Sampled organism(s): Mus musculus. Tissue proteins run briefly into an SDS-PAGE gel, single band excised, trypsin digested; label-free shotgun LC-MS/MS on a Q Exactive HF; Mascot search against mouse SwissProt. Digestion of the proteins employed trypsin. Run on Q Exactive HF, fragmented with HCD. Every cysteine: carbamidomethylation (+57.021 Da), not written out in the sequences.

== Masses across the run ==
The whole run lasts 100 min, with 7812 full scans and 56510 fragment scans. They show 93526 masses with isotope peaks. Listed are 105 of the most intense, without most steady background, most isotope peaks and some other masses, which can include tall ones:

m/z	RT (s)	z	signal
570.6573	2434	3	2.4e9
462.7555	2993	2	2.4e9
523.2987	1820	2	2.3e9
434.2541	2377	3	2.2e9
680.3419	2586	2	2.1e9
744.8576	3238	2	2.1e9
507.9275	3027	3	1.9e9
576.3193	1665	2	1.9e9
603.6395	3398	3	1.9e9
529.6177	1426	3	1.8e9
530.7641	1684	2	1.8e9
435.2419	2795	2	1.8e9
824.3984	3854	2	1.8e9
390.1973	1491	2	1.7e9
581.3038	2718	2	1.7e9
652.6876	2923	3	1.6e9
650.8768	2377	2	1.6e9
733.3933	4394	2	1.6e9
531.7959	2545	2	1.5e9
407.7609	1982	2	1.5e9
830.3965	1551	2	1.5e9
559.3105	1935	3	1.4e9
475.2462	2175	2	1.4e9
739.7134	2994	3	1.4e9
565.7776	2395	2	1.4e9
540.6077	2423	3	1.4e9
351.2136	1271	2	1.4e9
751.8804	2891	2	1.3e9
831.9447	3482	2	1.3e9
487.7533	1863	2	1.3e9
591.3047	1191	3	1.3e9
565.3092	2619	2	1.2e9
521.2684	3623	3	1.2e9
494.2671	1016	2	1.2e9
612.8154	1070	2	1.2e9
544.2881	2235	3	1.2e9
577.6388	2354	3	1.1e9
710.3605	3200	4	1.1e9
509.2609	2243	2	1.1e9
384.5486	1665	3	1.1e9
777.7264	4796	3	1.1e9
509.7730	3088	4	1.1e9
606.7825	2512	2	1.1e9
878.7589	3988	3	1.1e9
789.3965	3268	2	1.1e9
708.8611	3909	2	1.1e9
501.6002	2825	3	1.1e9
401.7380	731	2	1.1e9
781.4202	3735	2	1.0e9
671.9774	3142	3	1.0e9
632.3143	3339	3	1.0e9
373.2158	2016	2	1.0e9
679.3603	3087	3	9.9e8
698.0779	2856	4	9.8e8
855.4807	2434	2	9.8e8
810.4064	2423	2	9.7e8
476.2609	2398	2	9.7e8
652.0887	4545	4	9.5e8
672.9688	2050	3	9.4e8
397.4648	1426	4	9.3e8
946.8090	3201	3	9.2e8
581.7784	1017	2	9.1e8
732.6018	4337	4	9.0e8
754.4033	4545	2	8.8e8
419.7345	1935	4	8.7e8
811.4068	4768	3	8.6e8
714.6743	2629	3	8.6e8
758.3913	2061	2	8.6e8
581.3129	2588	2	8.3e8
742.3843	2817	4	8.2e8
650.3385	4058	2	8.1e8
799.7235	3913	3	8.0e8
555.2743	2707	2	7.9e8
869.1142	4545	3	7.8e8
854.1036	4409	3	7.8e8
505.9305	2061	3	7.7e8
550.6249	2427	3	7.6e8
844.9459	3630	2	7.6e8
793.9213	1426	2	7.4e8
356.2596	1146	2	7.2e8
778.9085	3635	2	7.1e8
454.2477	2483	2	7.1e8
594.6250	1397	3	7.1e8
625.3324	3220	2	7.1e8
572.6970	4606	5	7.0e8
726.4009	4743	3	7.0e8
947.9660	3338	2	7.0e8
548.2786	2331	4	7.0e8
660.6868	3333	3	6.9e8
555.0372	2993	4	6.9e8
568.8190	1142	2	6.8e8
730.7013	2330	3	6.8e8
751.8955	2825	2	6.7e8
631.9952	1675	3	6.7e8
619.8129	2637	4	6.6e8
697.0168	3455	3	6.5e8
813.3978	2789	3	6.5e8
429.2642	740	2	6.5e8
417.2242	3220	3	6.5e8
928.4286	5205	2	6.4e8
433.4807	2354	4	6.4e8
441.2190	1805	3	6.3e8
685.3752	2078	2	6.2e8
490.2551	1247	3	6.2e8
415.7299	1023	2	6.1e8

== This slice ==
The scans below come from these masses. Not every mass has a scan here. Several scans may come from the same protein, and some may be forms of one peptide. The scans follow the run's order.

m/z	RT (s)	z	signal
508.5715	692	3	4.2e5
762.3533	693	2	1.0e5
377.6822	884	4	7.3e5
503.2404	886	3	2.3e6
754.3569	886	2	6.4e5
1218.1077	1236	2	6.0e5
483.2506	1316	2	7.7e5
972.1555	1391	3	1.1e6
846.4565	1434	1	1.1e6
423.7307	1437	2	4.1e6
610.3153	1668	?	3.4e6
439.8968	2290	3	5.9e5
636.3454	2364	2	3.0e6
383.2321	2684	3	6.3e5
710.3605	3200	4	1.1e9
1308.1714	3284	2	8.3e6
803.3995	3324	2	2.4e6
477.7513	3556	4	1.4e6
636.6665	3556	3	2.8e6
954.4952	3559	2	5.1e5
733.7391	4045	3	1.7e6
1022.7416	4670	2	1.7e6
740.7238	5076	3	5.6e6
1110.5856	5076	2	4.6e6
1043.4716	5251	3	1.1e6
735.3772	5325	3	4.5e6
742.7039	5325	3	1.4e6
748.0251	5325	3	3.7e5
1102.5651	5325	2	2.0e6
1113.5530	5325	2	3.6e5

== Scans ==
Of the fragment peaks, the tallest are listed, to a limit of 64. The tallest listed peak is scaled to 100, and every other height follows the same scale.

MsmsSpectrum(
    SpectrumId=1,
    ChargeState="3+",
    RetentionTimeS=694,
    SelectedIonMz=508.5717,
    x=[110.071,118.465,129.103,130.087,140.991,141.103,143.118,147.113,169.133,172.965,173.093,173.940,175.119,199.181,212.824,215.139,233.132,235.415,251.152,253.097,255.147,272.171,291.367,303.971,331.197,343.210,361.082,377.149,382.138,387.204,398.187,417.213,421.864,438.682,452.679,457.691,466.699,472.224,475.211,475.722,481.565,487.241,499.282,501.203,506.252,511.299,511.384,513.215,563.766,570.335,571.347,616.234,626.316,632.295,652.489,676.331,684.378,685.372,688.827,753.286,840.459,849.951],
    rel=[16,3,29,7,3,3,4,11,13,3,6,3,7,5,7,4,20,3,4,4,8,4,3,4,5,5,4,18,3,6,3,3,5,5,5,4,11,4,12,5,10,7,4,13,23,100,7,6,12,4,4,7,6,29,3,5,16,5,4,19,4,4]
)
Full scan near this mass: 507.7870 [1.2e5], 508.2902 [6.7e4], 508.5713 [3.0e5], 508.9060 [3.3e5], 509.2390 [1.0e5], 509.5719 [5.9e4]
Rank 1: M[Oxidation]LHDNRDDPAAPR (99%)
Source protein: PDZ and LIM domain protein 3 (Pdlim3, A0A1B0GSX6)
Fragment annotation:
imm H	110.071
y1	175.119
a2	233.132
int. LH	251.152
y2-NH3	255.147
y2	272.171
y3	343.210
b3	398.187
y11 3+	421.864
p-CH4SO 3+	487.241
int. DNRD	501.203
y9 2+	506.252
y5	511.299
b4	513.215
y10 2+	563.766
y11 2+	632.295

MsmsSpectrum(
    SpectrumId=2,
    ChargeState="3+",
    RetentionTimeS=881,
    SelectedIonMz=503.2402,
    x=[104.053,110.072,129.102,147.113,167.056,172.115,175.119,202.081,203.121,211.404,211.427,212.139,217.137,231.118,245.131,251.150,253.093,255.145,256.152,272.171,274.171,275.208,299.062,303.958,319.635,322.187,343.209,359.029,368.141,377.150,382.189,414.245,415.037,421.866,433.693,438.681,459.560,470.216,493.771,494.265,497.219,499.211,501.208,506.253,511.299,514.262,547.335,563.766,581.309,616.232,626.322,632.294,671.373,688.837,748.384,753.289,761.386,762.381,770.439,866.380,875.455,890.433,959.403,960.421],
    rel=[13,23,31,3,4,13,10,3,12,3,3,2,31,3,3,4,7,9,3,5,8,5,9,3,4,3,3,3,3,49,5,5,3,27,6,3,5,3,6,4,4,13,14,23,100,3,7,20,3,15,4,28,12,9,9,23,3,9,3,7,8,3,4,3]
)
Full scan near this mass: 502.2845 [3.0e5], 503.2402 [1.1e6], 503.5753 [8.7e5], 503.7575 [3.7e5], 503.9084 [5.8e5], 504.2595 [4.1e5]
Against scan 1, the neutral mass is about 15.99 Da lighter. Recurring here: scan 1's y1, y2, y3, y5, y9 2+, y10 2+, y11 2+ and y11 3+. Shifted by that mass: that scan's b3 to 382.189, b4 to 497.219.
Rank 1: MLHDNRDDPAAPR (99%)
Source protein: PDZ and LIM domain protein 3 (Pdlim3, A0A1B0GSX6)
Fragment annotation:
imm M	104.053
imm H	110.072
y1	175.119
a2	217.137
b2	245.131
int. LH	251.150
int. HD	253.093
y2-NH3	255.145
y5 2+	256.152
y2	272.171
y3	343.209
b3	382.189
y4	414.245
y11 3+	421.866
y12 3+	459.560
y5-NH3	494.265
b4	497.219
b8 2+	499.211
int. DNRD	501.208
y9 2+	506.253
y5	511.299
y10 2+	563.766
y6	626.322
y11 2+	632.294
y12 2+	688.837

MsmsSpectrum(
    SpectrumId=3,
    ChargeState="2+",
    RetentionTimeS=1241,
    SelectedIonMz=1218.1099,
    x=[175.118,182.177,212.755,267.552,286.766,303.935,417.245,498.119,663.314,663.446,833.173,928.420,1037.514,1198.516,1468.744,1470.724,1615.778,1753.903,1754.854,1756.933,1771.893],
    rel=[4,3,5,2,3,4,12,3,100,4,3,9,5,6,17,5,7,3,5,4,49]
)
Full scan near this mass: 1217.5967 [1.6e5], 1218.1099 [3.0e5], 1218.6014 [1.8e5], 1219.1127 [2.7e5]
Rank 1: no peptide assigned

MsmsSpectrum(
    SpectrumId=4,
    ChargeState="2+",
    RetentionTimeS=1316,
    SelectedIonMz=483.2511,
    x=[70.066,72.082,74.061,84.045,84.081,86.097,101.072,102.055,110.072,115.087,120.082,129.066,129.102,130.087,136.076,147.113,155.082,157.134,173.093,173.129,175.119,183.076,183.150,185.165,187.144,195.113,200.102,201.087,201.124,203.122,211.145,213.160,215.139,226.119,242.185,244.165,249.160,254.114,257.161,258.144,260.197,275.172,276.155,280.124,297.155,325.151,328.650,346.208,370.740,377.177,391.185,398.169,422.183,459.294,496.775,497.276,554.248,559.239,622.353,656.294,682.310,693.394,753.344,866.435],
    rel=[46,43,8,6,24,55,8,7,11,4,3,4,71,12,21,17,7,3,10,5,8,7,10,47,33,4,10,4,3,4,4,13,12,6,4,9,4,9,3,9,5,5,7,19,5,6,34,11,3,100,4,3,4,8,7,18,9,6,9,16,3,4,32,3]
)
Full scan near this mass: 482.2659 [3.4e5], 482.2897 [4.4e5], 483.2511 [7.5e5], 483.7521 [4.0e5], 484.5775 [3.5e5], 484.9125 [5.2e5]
Rank 1: VLAQYDEK (99%)
Source protein: Cardiomyopathy-associated protein 5 (Cmya5, Q70KF4)
Fragment annotation:
imm V	72.082
imm E-H2O	84.045
imm K-NH3	84.081
imm L/I	86.097
imm Q	101.072
imm E	102.055
y1-H2O	129.102
y1-NH3	130.087
imm Y	136.076
y1	147.113
a2	185.165
int. AQ	200.102
b2	213.160
y2-H2O	258.144
y2	276.155
y6 2+	377.177
y3	391.185
y4	554.248
y5	682.310
y6	753.344
y7	866.435

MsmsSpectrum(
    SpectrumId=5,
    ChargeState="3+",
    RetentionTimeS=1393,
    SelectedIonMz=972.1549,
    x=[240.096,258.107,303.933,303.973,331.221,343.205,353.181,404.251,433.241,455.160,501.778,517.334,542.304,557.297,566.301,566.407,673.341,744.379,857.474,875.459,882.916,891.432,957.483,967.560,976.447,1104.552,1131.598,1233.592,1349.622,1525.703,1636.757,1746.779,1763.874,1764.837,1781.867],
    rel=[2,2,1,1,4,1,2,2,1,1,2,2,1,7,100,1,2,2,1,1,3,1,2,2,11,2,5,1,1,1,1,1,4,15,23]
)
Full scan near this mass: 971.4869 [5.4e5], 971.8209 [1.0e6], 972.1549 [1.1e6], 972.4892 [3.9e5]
Rank 1: unknown

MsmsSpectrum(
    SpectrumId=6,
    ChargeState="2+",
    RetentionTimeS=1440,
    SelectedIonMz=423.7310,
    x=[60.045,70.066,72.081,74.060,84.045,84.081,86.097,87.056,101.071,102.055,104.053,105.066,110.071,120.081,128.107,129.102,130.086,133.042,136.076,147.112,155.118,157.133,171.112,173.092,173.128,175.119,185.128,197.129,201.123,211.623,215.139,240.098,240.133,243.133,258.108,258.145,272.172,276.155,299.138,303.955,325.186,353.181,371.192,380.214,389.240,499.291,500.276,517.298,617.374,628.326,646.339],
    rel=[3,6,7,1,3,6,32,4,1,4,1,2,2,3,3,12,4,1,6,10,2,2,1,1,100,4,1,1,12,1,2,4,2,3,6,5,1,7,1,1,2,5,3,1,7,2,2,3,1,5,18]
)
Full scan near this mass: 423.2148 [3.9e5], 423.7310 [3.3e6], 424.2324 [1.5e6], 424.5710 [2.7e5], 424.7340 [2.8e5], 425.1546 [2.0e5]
Rank 1: SIEQLEK (99%)
Source protein: Glycerol-3-phosphate dehydrogenase [NAD(+)], cytoplasmic (Gpd1, P13707)
Fragment annotation:
a1	60.045
imm E-H2O	84.045
imm K-NH3	84.081
imm L/I	86.097
imm Q	101.071
imm E	102.055
y1-H2O	129.102
y1-NH3	130.086
y1	147.112
a2	173.128
b2	201.123
int. IE-CO	215.139
int. EQ-H2O	240.098
int. IE	243.133
int. EQ	258.108
y2-H2O	258.145
y2	276.155
int. IEQ-H2O	353.181
int. IEQ	371.192
y6 2+	380.214
y3	389.240
y4-H2O	499.291
y4	517.298
y5-H2O	628.326
y5	646.339

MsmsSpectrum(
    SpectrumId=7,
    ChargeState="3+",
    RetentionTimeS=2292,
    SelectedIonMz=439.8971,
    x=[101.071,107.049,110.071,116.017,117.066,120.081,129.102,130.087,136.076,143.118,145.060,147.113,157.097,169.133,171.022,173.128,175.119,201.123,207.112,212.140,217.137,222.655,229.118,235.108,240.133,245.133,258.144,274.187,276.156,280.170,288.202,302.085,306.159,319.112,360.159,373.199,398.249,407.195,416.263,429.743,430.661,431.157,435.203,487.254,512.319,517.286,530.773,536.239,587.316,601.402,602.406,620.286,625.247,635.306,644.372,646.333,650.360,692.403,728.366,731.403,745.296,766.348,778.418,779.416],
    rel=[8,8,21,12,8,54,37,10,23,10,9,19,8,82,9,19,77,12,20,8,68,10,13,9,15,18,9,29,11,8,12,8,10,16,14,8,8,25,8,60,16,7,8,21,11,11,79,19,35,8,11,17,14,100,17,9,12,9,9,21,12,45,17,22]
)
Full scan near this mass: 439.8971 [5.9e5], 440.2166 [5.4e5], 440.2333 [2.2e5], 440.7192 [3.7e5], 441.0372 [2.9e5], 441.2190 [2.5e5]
Rank 1: GSLSDLGEDRLR (99%)
Source protein: Cardiomyopathy-associated protein 5 (Cmya5, Q70KF4)
Fragment annotation:
a2	117.066
b2	145.060
y1	175.119
y3 2+	222.655
b3-H2O	240.133
b3	258.144
y4 2+	280.170
y2	288.202
y6 2+	373.199
y7 2+	429.743
y8 2+	487.254
y9 2+	530.773
y10 2+	587.316
y6-NH3	728.366

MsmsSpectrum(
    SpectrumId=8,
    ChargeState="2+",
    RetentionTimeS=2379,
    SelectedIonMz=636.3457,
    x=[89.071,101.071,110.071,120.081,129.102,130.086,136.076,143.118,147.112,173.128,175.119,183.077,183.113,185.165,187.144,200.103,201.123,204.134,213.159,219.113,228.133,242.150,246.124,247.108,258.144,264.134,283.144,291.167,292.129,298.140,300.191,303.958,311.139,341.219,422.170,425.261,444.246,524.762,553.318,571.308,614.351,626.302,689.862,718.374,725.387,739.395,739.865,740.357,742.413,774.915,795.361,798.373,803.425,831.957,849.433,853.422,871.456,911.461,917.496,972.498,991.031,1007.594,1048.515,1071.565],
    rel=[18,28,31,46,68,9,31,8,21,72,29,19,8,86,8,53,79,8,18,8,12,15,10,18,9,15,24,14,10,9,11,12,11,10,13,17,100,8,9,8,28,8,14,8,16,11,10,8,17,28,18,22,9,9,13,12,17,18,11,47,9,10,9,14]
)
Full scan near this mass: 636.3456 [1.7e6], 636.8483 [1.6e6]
Rank 1: SLVTEQGLPAEK (99%)
Source protein: Cardiomyopathy-associated protein 5 (Cmya5, Q70KF4)
Fragment annotation:
imm Q	101.071
y1-H2O	129.102
y1-NH3	130.086
y1	147.112
a2	173.128
b2-H2O	183.113
b2	201.123
y2-H2O	258.144
int. PAE	298.140
b3	300.191
y4	444.246
y6	614.351
y7-NH3	725.387
y7	742.413
y8	871.456
y9	972.498
y10	1071.565

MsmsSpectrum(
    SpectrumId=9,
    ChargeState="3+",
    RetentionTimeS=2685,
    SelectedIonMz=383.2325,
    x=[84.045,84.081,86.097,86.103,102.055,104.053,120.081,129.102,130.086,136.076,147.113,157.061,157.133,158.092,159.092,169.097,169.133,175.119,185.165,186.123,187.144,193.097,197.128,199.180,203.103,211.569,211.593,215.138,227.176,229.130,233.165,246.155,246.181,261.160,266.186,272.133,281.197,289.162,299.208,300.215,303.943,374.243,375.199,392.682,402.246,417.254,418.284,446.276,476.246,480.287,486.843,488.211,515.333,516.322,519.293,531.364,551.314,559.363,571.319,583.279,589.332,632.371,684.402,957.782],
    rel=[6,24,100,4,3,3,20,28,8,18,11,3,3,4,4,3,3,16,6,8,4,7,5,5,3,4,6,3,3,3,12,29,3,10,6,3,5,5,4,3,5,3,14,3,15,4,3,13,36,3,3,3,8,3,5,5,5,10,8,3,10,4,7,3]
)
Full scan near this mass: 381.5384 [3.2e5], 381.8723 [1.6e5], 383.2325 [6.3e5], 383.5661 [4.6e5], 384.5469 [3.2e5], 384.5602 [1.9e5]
Rank 1: GKLFILTEAR (99%)
Source protein: Isoleucine--tRNA ligase, cytoplasmic (Iars1, Q8BU30)
Fragment annotation:
imm E-H2O	84.045
imm K-NH3	84.081
imm L/I	86.097
imm E	102.055
imm F	120.081
y1-NH3	158.092
b2-NH3	169.097
y1	175.119
b2	186.123
int. LT-CO	187.144
int. LT-H2O	197.128
int. IL-CO	199.180
int. LT	215.138
int. IL	227.176
y2-NH3	229.130
int. LF-CO	233.165
y2	246.155
int. LF	261.160
b3-H2O	281.197
b3	299.208
int. LFI	374.243
y3	375.199
a4	418.284
b4	446.276
y4	476.246
a5	531.364
b5	559.363
y5-H2O	571.319
y5	589.332
y6-H2O	684.402

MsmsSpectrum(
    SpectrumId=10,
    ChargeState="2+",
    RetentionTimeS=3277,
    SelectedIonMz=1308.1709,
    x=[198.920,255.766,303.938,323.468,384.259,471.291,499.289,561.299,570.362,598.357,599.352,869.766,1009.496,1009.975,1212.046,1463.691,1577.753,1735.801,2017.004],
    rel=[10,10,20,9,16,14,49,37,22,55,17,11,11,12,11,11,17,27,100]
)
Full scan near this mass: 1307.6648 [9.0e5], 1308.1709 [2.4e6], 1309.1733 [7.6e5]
Rank 1: no confident match

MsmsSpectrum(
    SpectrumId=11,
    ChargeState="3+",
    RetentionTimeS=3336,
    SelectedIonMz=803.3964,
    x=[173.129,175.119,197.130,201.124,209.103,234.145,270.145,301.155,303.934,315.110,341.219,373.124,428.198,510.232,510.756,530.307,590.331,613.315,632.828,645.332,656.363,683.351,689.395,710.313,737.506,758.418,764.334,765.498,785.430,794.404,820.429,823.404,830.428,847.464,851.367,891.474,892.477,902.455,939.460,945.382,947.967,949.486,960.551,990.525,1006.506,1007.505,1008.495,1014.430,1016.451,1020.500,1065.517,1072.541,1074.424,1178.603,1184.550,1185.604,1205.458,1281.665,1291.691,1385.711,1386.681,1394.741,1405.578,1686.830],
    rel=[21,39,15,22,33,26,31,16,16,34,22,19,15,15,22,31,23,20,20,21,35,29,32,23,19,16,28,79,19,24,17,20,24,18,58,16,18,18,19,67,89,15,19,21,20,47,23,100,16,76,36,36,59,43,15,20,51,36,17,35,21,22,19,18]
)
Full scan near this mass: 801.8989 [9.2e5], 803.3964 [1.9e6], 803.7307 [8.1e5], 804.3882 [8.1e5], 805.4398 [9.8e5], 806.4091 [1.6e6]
Rank 1: LTLRPALPCDSGIYSCEAAGTR (90%)
Source protein: Obscurin, cytoskeletal calmodulin and titin-interacting RhoGEF (Obscn, A0A571BEB2)
Fragment annotation:
y1	175.119
b2-H2O	197.130
a7	737.506
y7	764.334
b7	765.498
y8	851.367
y9	1014.430
b12	1281.665
b13	1394.741
Probable co-eluting peptide: GPCIIYNEDNGIIK/2 at m/z 803.40, with b3 315.110, b4 428.198, y8 902.455, y9 1065.517, y10 1178.603, y11 1291.691

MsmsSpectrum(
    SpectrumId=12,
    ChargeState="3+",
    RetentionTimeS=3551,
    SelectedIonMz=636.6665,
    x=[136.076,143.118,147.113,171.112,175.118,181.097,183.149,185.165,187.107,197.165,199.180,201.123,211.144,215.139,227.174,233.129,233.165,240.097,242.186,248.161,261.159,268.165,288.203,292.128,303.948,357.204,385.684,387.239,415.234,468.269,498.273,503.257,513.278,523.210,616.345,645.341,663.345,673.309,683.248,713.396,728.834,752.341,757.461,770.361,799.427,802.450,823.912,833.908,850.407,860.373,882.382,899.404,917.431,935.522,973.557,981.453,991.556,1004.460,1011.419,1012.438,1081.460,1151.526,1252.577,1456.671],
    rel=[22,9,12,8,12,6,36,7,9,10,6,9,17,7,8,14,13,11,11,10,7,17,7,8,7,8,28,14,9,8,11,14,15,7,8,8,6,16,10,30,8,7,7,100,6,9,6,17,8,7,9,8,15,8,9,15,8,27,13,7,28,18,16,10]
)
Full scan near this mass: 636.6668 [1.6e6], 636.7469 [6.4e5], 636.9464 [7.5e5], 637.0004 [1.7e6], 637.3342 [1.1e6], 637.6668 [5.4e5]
Rank 1: KLPLGFTFSFPCHQTK (99%)
Source protein: Hexokinase-2 (Hk2, O08528)
Fragment annotation:
int. LG-CO	143.118
y1	147.113
int. LG	171.112
int. LP-CO	183.149
int. LP	211.144
b2	242.186
y2	248.161
int. PLG	268.165
y6 2+	385.684
int. PLGF	415.234
y4	513.278
int. PCHQ	523.210
y5	673.309
y12 2+	728.834
b7	757.461
y6	770.361
y14 2+	833.908
y7	917.431
b9-H2O	973.557
b9	991.556
y8	1004.460
y9	1151.526
y10	1252.577
y12	1456.671

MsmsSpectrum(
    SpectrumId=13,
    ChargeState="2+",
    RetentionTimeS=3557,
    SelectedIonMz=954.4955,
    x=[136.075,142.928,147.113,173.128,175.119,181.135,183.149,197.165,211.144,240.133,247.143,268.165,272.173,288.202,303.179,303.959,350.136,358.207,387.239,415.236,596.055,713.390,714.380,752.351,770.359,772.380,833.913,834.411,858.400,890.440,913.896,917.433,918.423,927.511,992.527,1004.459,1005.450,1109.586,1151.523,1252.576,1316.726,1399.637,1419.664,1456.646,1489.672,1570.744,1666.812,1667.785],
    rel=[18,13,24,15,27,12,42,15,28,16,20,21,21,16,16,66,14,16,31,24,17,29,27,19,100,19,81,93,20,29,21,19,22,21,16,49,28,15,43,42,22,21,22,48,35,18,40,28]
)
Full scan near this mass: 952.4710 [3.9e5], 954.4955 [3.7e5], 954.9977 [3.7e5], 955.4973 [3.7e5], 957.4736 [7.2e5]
The same neutral mass as scan 12, in a different charge state and at about the same time. The peaks in common include that scan's y1, y6, y7, y8, y9, y10, y12 and y14 2+.
Rank 1: KLPLGFTFSFPCHQTK (99%)
Source protein: Hexokinase-2 (Hk2, O08528)
Fragment annotation:
y1	147.113
int. PLG	268.165
y3-H2O	358.207
int. PLGF	415.236
y6-H2O	752.351
y6	770.359
y14 2+	833.913
y14 2+ isotope	834.411
y15 2+	890.440
y7	917.433
y8	1004.459
y9	1151.523
y10	1252.576
y11	1399.637
y12	1456.646
y14	1666.812

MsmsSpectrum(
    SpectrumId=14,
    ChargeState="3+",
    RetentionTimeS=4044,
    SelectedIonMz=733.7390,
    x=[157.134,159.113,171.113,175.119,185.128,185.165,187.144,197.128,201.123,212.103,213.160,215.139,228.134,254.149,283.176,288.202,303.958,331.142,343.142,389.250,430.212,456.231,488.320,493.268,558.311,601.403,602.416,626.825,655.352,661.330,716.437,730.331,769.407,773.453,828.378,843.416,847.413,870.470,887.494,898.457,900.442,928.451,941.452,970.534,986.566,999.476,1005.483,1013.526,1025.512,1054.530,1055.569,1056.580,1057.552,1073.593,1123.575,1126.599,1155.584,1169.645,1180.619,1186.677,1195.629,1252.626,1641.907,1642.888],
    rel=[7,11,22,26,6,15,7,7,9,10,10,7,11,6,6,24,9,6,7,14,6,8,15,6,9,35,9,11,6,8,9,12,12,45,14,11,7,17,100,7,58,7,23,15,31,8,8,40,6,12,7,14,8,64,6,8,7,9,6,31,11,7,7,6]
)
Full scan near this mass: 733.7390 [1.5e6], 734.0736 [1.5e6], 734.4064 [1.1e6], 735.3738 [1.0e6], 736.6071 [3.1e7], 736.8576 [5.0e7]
Rank 1: VAGMAKPNMIISVNGDLVTIR (99%)
Source protein: Fatty acid-binding protein, adipocyte (Fabp4, P04117)
Fragment annotation:
b2	171.113
y1	175.119
int. LV-CO	185.165
int. TI-CO	187.144
int. TI-H2O	197.128
int. IS	201.123
int. PN	212.103
int. LV	213.160
int. TI	215.139
b3	228.134
y2	288.202
int. AGMA	331.142
int. PNM	343.142
y3	389.250
b5	430.212
int. PNMI	456.231
y4	488.320
b6	558.311
y5	601.403
b7	655.352
y6	716.437
b8	769.407
y7	773.453
y8-NH3	870.470
y8	887.494
b9	900.442
y9	986.566
b10	1013.526
y10-NH3	1056.580
y10	1073.593
b11	1126.599
y11-NH3	1169.645
y11	1186.677
b12-H2O	1195.629
y15	1641.907

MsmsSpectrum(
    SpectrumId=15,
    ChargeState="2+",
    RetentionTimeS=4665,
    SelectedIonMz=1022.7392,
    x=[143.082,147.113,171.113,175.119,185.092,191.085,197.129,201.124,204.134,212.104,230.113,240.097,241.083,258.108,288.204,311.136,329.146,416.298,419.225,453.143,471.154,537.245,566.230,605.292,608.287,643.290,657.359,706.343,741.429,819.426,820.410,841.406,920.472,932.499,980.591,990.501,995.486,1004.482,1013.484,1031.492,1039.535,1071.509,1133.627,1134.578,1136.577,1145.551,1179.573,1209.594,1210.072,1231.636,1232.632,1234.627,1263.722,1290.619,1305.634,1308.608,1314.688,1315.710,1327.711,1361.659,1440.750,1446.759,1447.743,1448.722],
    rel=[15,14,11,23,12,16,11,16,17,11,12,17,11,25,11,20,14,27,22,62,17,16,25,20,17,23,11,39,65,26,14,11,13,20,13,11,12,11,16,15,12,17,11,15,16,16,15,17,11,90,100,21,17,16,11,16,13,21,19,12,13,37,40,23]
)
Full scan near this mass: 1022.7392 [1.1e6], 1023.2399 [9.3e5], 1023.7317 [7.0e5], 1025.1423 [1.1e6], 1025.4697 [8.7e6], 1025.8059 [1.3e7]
Rank 1: unidentified

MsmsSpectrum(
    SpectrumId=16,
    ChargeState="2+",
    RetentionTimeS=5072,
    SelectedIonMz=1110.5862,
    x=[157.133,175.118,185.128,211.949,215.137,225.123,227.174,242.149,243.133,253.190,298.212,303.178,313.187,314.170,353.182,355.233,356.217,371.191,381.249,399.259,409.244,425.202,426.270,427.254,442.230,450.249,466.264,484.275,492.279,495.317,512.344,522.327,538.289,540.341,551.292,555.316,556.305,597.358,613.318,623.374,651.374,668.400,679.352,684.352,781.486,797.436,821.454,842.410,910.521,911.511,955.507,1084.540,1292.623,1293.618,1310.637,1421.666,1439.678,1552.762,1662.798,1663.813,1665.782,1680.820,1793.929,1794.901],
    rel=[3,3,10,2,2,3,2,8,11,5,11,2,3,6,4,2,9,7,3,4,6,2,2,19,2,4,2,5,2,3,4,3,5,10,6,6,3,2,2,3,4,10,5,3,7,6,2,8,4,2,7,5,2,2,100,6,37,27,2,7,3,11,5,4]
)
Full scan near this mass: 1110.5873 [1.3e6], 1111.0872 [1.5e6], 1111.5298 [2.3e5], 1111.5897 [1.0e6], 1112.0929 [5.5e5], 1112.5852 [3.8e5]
Rank 1: ALLELQLEPEELYQTFQR (50%); ALLELQLEPEEIYQTFQR (50%)
The I/L forms fit the peaks equally well.
Source protein: Elongation factor 2 (Eef2, P58252)
Fragment annotation (top candidate):
a2	157.133
y1	175.118
b2	185.128
int. LE-CO	215.137
int. LE-H2O	225.123
int. LL	227.174
int. LQ	242.149
int. LE	243.133
b3	298.212
y2	303.178
int. ELQ-H2O	353.182
int. LQL	355.233
int. LLE	356.217
int. ELQ	371.191
a4	399.259
b4-H2O	409.244
b4	427.254
y3	450.249
int. LELQ	484.275
a5	512.344
b5-H2O	522.327
b5	540.341
y4	551.292
b6-NH3	651.374
b6	668.400
y5	679.352
b7	781.486
y6	842.410
b8	910.521
y7	955.507
y8	1084.540
y10-H2O	1292.623
y10-NH3	1293.618
y10	1310.637
y11-H2O	1421.666
y11	1439.678
y12	1552.762
y13-H2O	1662.798
y13-NH3	1663.813
y13	1680.820

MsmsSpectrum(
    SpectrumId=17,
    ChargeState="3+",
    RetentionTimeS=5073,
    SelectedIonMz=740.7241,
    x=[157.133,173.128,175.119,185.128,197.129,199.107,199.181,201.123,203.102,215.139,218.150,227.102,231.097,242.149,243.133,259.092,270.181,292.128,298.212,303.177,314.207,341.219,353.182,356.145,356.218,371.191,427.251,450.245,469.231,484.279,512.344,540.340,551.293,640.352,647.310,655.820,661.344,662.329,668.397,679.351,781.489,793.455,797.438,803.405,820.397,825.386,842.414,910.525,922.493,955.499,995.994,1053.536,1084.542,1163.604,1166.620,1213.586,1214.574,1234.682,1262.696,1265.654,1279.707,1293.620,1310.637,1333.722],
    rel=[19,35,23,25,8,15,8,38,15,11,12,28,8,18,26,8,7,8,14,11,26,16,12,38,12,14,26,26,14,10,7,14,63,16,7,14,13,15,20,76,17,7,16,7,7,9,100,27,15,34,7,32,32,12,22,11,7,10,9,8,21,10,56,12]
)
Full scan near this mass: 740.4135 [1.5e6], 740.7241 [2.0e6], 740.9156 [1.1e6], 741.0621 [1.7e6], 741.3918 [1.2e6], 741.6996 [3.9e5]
Rank 1: ALLELQLEPEELYQTFQR (50%); ALLELQLEPEEIYQTFQR (50%)
The I/L forms fit the peaks equally well.
Source protein: Elongation factor 2 (Eef2, P58252)
Fragment annotation (top candidate):
a2	157.133
y1	175.119
b2	185.128
int. EP-CO	199.107
int. LE-CO	215.139
int. EP	227.102
int. EE-CO	231.097
int. LQ	242.149
int. LE	243.133
int. EE	259.092
int. YQ	292.128
b3	298.212
y2	303.177
int. ELQ-H2O	353.182
int. EPE	356.145
int. LLE	356.218
int. ELQ	371.191
b4	427.251
y3	450.245
int. LEPE	469.231
int. LELQ	484.279
a5	512.344
b5	540.340
y4	551.293
y10-NH3 2+	647.310
y10 2+	655.820
y5-H2O	661.344
y5-NH3	662.329
b6	668.397
y5	679.351
b7	781.489
y6-NH3	825.386
y6	842.414
b8	910.525
y7	955.499
y8	1084.542
y9	1213.586
b11	1265.654
y10-NH3	1293.620
y10	1310.637

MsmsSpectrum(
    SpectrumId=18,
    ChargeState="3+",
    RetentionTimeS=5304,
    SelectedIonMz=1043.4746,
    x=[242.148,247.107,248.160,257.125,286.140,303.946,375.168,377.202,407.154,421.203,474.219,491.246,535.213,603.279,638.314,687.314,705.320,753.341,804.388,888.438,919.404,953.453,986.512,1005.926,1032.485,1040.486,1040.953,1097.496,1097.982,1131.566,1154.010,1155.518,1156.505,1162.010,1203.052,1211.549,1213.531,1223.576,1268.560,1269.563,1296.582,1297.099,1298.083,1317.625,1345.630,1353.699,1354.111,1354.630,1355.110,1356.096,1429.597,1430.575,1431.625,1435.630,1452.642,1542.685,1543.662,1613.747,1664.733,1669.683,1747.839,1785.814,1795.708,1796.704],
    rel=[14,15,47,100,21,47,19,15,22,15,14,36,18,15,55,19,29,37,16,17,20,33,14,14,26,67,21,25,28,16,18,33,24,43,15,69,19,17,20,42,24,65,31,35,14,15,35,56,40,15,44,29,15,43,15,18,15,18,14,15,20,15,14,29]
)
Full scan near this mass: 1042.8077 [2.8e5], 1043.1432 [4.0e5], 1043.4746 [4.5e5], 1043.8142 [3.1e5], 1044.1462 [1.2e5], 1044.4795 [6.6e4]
Rank 1: not identified

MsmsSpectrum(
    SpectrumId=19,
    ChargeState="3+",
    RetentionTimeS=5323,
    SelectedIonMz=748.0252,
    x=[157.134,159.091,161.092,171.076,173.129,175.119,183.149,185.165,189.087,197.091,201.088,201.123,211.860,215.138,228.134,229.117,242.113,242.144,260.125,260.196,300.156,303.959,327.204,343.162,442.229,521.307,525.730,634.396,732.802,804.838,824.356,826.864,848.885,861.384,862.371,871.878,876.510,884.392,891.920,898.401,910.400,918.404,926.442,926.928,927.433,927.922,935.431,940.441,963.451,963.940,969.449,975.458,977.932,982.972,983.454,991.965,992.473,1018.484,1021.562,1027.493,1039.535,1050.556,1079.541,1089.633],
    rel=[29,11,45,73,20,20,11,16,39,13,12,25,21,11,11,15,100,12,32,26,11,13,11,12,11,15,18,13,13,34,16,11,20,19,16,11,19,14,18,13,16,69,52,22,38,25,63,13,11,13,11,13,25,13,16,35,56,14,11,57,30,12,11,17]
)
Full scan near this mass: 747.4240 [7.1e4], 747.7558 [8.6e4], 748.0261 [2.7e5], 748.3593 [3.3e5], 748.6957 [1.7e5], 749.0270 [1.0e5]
Rank 1: STAISLFYELSENDLNFIK with a calcium ion in place of two protons (+37.947 Da); the site is not settled (40%)
Source protein: Elongation factor 2 (Eef2, P58252), if the peptide is right
Fragment annotation:
a2	161.092
b2-H2O	171.076
int. IS-CO	173.129
b2	189.087
int. IS	201.123
int. LN	228.134
int. DL	229.117
b3-H2O	242.113
b3	260.125
y2	260.196
int. NDL	343.162
b5-H2O	442.229
y4	521.307
y5	634.396
y13-NH3 2+	826.864
y14 2+	891.920
y15-H2O 2+	926.442
y15-NH3 2+	926.928
y15-NH3 2+ isotope	927.433
y15 2+	935.431
y16-H2O 2+	982.972
y16-NH3 2+	983.454
y16 2+	991.965
y16 2+ isotope	992.473
y17-H2O 2+	1018.484
y17 2+	1027.493
y9	1079.541

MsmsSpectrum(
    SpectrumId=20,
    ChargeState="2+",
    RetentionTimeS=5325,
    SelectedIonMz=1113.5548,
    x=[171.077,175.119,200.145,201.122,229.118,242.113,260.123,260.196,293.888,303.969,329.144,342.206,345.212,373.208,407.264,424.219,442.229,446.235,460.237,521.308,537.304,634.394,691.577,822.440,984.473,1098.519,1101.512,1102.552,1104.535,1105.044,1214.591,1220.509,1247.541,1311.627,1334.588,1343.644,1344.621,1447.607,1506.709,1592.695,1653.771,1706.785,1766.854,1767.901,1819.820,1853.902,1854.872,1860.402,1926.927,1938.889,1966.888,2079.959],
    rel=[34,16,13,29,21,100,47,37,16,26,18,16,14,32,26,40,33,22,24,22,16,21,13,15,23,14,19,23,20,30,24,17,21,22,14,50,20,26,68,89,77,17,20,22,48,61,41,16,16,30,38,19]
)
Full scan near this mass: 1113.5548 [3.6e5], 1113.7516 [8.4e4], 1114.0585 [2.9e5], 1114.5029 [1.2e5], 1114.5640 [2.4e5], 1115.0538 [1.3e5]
Rank 1: STAISLFYELSENDLNFIK + a sodium ion in place of a proton (+21.982 Da) (site open) (90%)
Source protein: Elongation factor 2 (Eef2, P58252)
Fragment annotation:
b2-H2O	171.077
int. IS	201.122
int. DL	229.118
b3-H2O	242.113
b3	260.123
y2	260.196
a4	345.212
b4	373.208
y3	407.264
int. LFY	424.219
b5-H2O	442.229
b5	460.237
y4	521.308
y5	634.394
y9	1101.512
p-H2O 2+	1104.535
p-NH3 2+	1105.044
y10	1214.591
y11	1343.644
y12	1506.709
b14	1592.695
y13	1653.771
y14	1766.854
b16	1819.820
y15	1853.902
b17	1966.888
b18	2079.959

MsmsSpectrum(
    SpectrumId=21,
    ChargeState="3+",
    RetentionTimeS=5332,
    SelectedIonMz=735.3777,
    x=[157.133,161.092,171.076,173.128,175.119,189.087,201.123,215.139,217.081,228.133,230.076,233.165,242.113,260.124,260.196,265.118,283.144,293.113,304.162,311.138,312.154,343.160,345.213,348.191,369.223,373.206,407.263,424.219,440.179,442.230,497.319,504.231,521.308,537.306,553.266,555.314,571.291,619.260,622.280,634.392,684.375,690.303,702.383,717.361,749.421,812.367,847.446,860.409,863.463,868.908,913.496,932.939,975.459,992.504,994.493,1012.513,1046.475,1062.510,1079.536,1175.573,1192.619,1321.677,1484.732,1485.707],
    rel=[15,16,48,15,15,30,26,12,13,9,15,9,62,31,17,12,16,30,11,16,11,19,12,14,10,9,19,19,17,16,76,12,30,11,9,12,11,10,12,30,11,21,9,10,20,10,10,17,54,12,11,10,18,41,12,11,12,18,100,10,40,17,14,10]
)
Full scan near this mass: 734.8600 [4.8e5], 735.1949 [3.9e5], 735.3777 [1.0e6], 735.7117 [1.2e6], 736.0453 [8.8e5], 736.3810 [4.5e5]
Relative to scan 20, this peptide measures about 21.98 Da lighter. The peaks in common include that scan's b3, b4, y2, y3, y4 and y5. Moved by the same mass: that scan's y9 to 1079.536, y10 to 1192.619, y11 to 1321.677, y12 to 1484.732.
Rank 1: STAISLFYELSENDLNFIK (99%)
Source protein: Elongation factor 2 (Eef2, P58252)
Fragment annotation:
a2	161.092
b2-H2O	171.076
int. IS-CO	173.128
b2	189.087
int. IS	201.123
int. SE	217.081
int. LN	228.133
int. ND	230.076
b3-H2O	242.113
b3	260.124
y2	260.196
int. YE-CO	265.118
int. FY-CO	283.144
int. YE	293.113
int. FY	311.138
int. NDL	343.160
a4	345.213
int. SLF	348.191
b4	373.206
y3	407.263
int. LFY	424.219
int. FYE	440.179
b5-H2O	442.230
y4	521.308
int. LFYE	553.266
b6-H2O	555.314
y5	634.392
b7-H2O	702.383
y6	749.421
y7	863.463
y8	992.504
b9-H2O	994.493
y9-NH3	1062.510
y9	1079.536
y10	1192.619
y11	1321.677
y12	1484.732

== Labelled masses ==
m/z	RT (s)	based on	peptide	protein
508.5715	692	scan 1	M[Oxidation]LHDNRDDPAAPR	Pdlim3
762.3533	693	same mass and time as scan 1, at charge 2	M[Oxidation]LHDNRDDPAAPR	Pdlim3
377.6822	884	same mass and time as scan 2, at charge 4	MLHDNRDDPAAPR	Pdlim3
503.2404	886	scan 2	MLHDNRDDPAAPR	Pdlim3
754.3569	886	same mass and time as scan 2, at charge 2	MLHDNRDDPAAPR	Pdlim3
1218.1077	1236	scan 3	not assigned	-
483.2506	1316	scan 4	VLAQYDEK	Cmya5
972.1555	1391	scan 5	not assigned	-
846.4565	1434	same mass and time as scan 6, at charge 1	SIEQLEK	Gpd1
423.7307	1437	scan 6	SIEQLEK	Gpd1
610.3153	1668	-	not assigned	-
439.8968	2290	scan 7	GSLSDLGEDRLR	Cmya5
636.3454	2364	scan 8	SLVTEQGLPAEK	Cmya5
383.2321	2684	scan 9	GKLFILTEAR	Iars1
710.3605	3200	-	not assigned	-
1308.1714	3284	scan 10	not assigned	-
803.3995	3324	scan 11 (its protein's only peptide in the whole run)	LTLRPALPCDSGIYSCEAAGTR	Obscn (rests on one peptide)
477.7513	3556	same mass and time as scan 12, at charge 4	KLPLGFTFSFPCHQTK	Hk2
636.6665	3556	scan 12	KLPLGFTFSFPCHQTK	Hk2
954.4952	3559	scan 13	KLPLGFTFSFPCHQTK	Hk2
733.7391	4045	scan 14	VAGMAKPNMIISVNGDLVTIR	Fabp4
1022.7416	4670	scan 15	not assigned	-
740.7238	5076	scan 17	ALLELQLEPEELYQTFQR (I or L uncertain)	Eef2
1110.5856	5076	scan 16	ALLELQLEPEELYQTFQR (I or L uncertain)	Eef2
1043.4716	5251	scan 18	not assigned	-
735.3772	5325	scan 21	STAISLFYELSENDLNFIK	Eef2
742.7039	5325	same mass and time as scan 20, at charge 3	STAISLFYELSENDLNFIK and a sodium ion in place of a proton (+21.982 Da), position not fixed by the fragments	Eef2
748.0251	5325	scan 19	STAISLFYELSENDLNFIK + a calcium ion in place of two protons (+37.947 Da) (site open) (only a guess)	Eef2, if the peptide is right
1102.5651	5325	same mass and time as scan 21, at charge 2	STAISLFYELSENDLNFIK	Eef2
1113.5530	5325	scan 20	STAISLFYELSENDLNFIK with a sodium ion in place of a proton (+21.982 Da); the site is not settled	Eef2

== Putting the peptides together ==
- Scans 4, 7 and 8: 3 peptides of Cardiomyopathy-associated protein 5 (Cmya5, Q70KF4). These scans cover residues 1956-1967, 2206-2217 and 3269-3276 of its 3739 residues.
- Scans 16, 17, 20 and 21: 2 peptides of Elongation factor 2 (Eef2, P58252). These scans cover residues 72-90 and 163-180 of its 858 residues. Scan 19 may belong here too.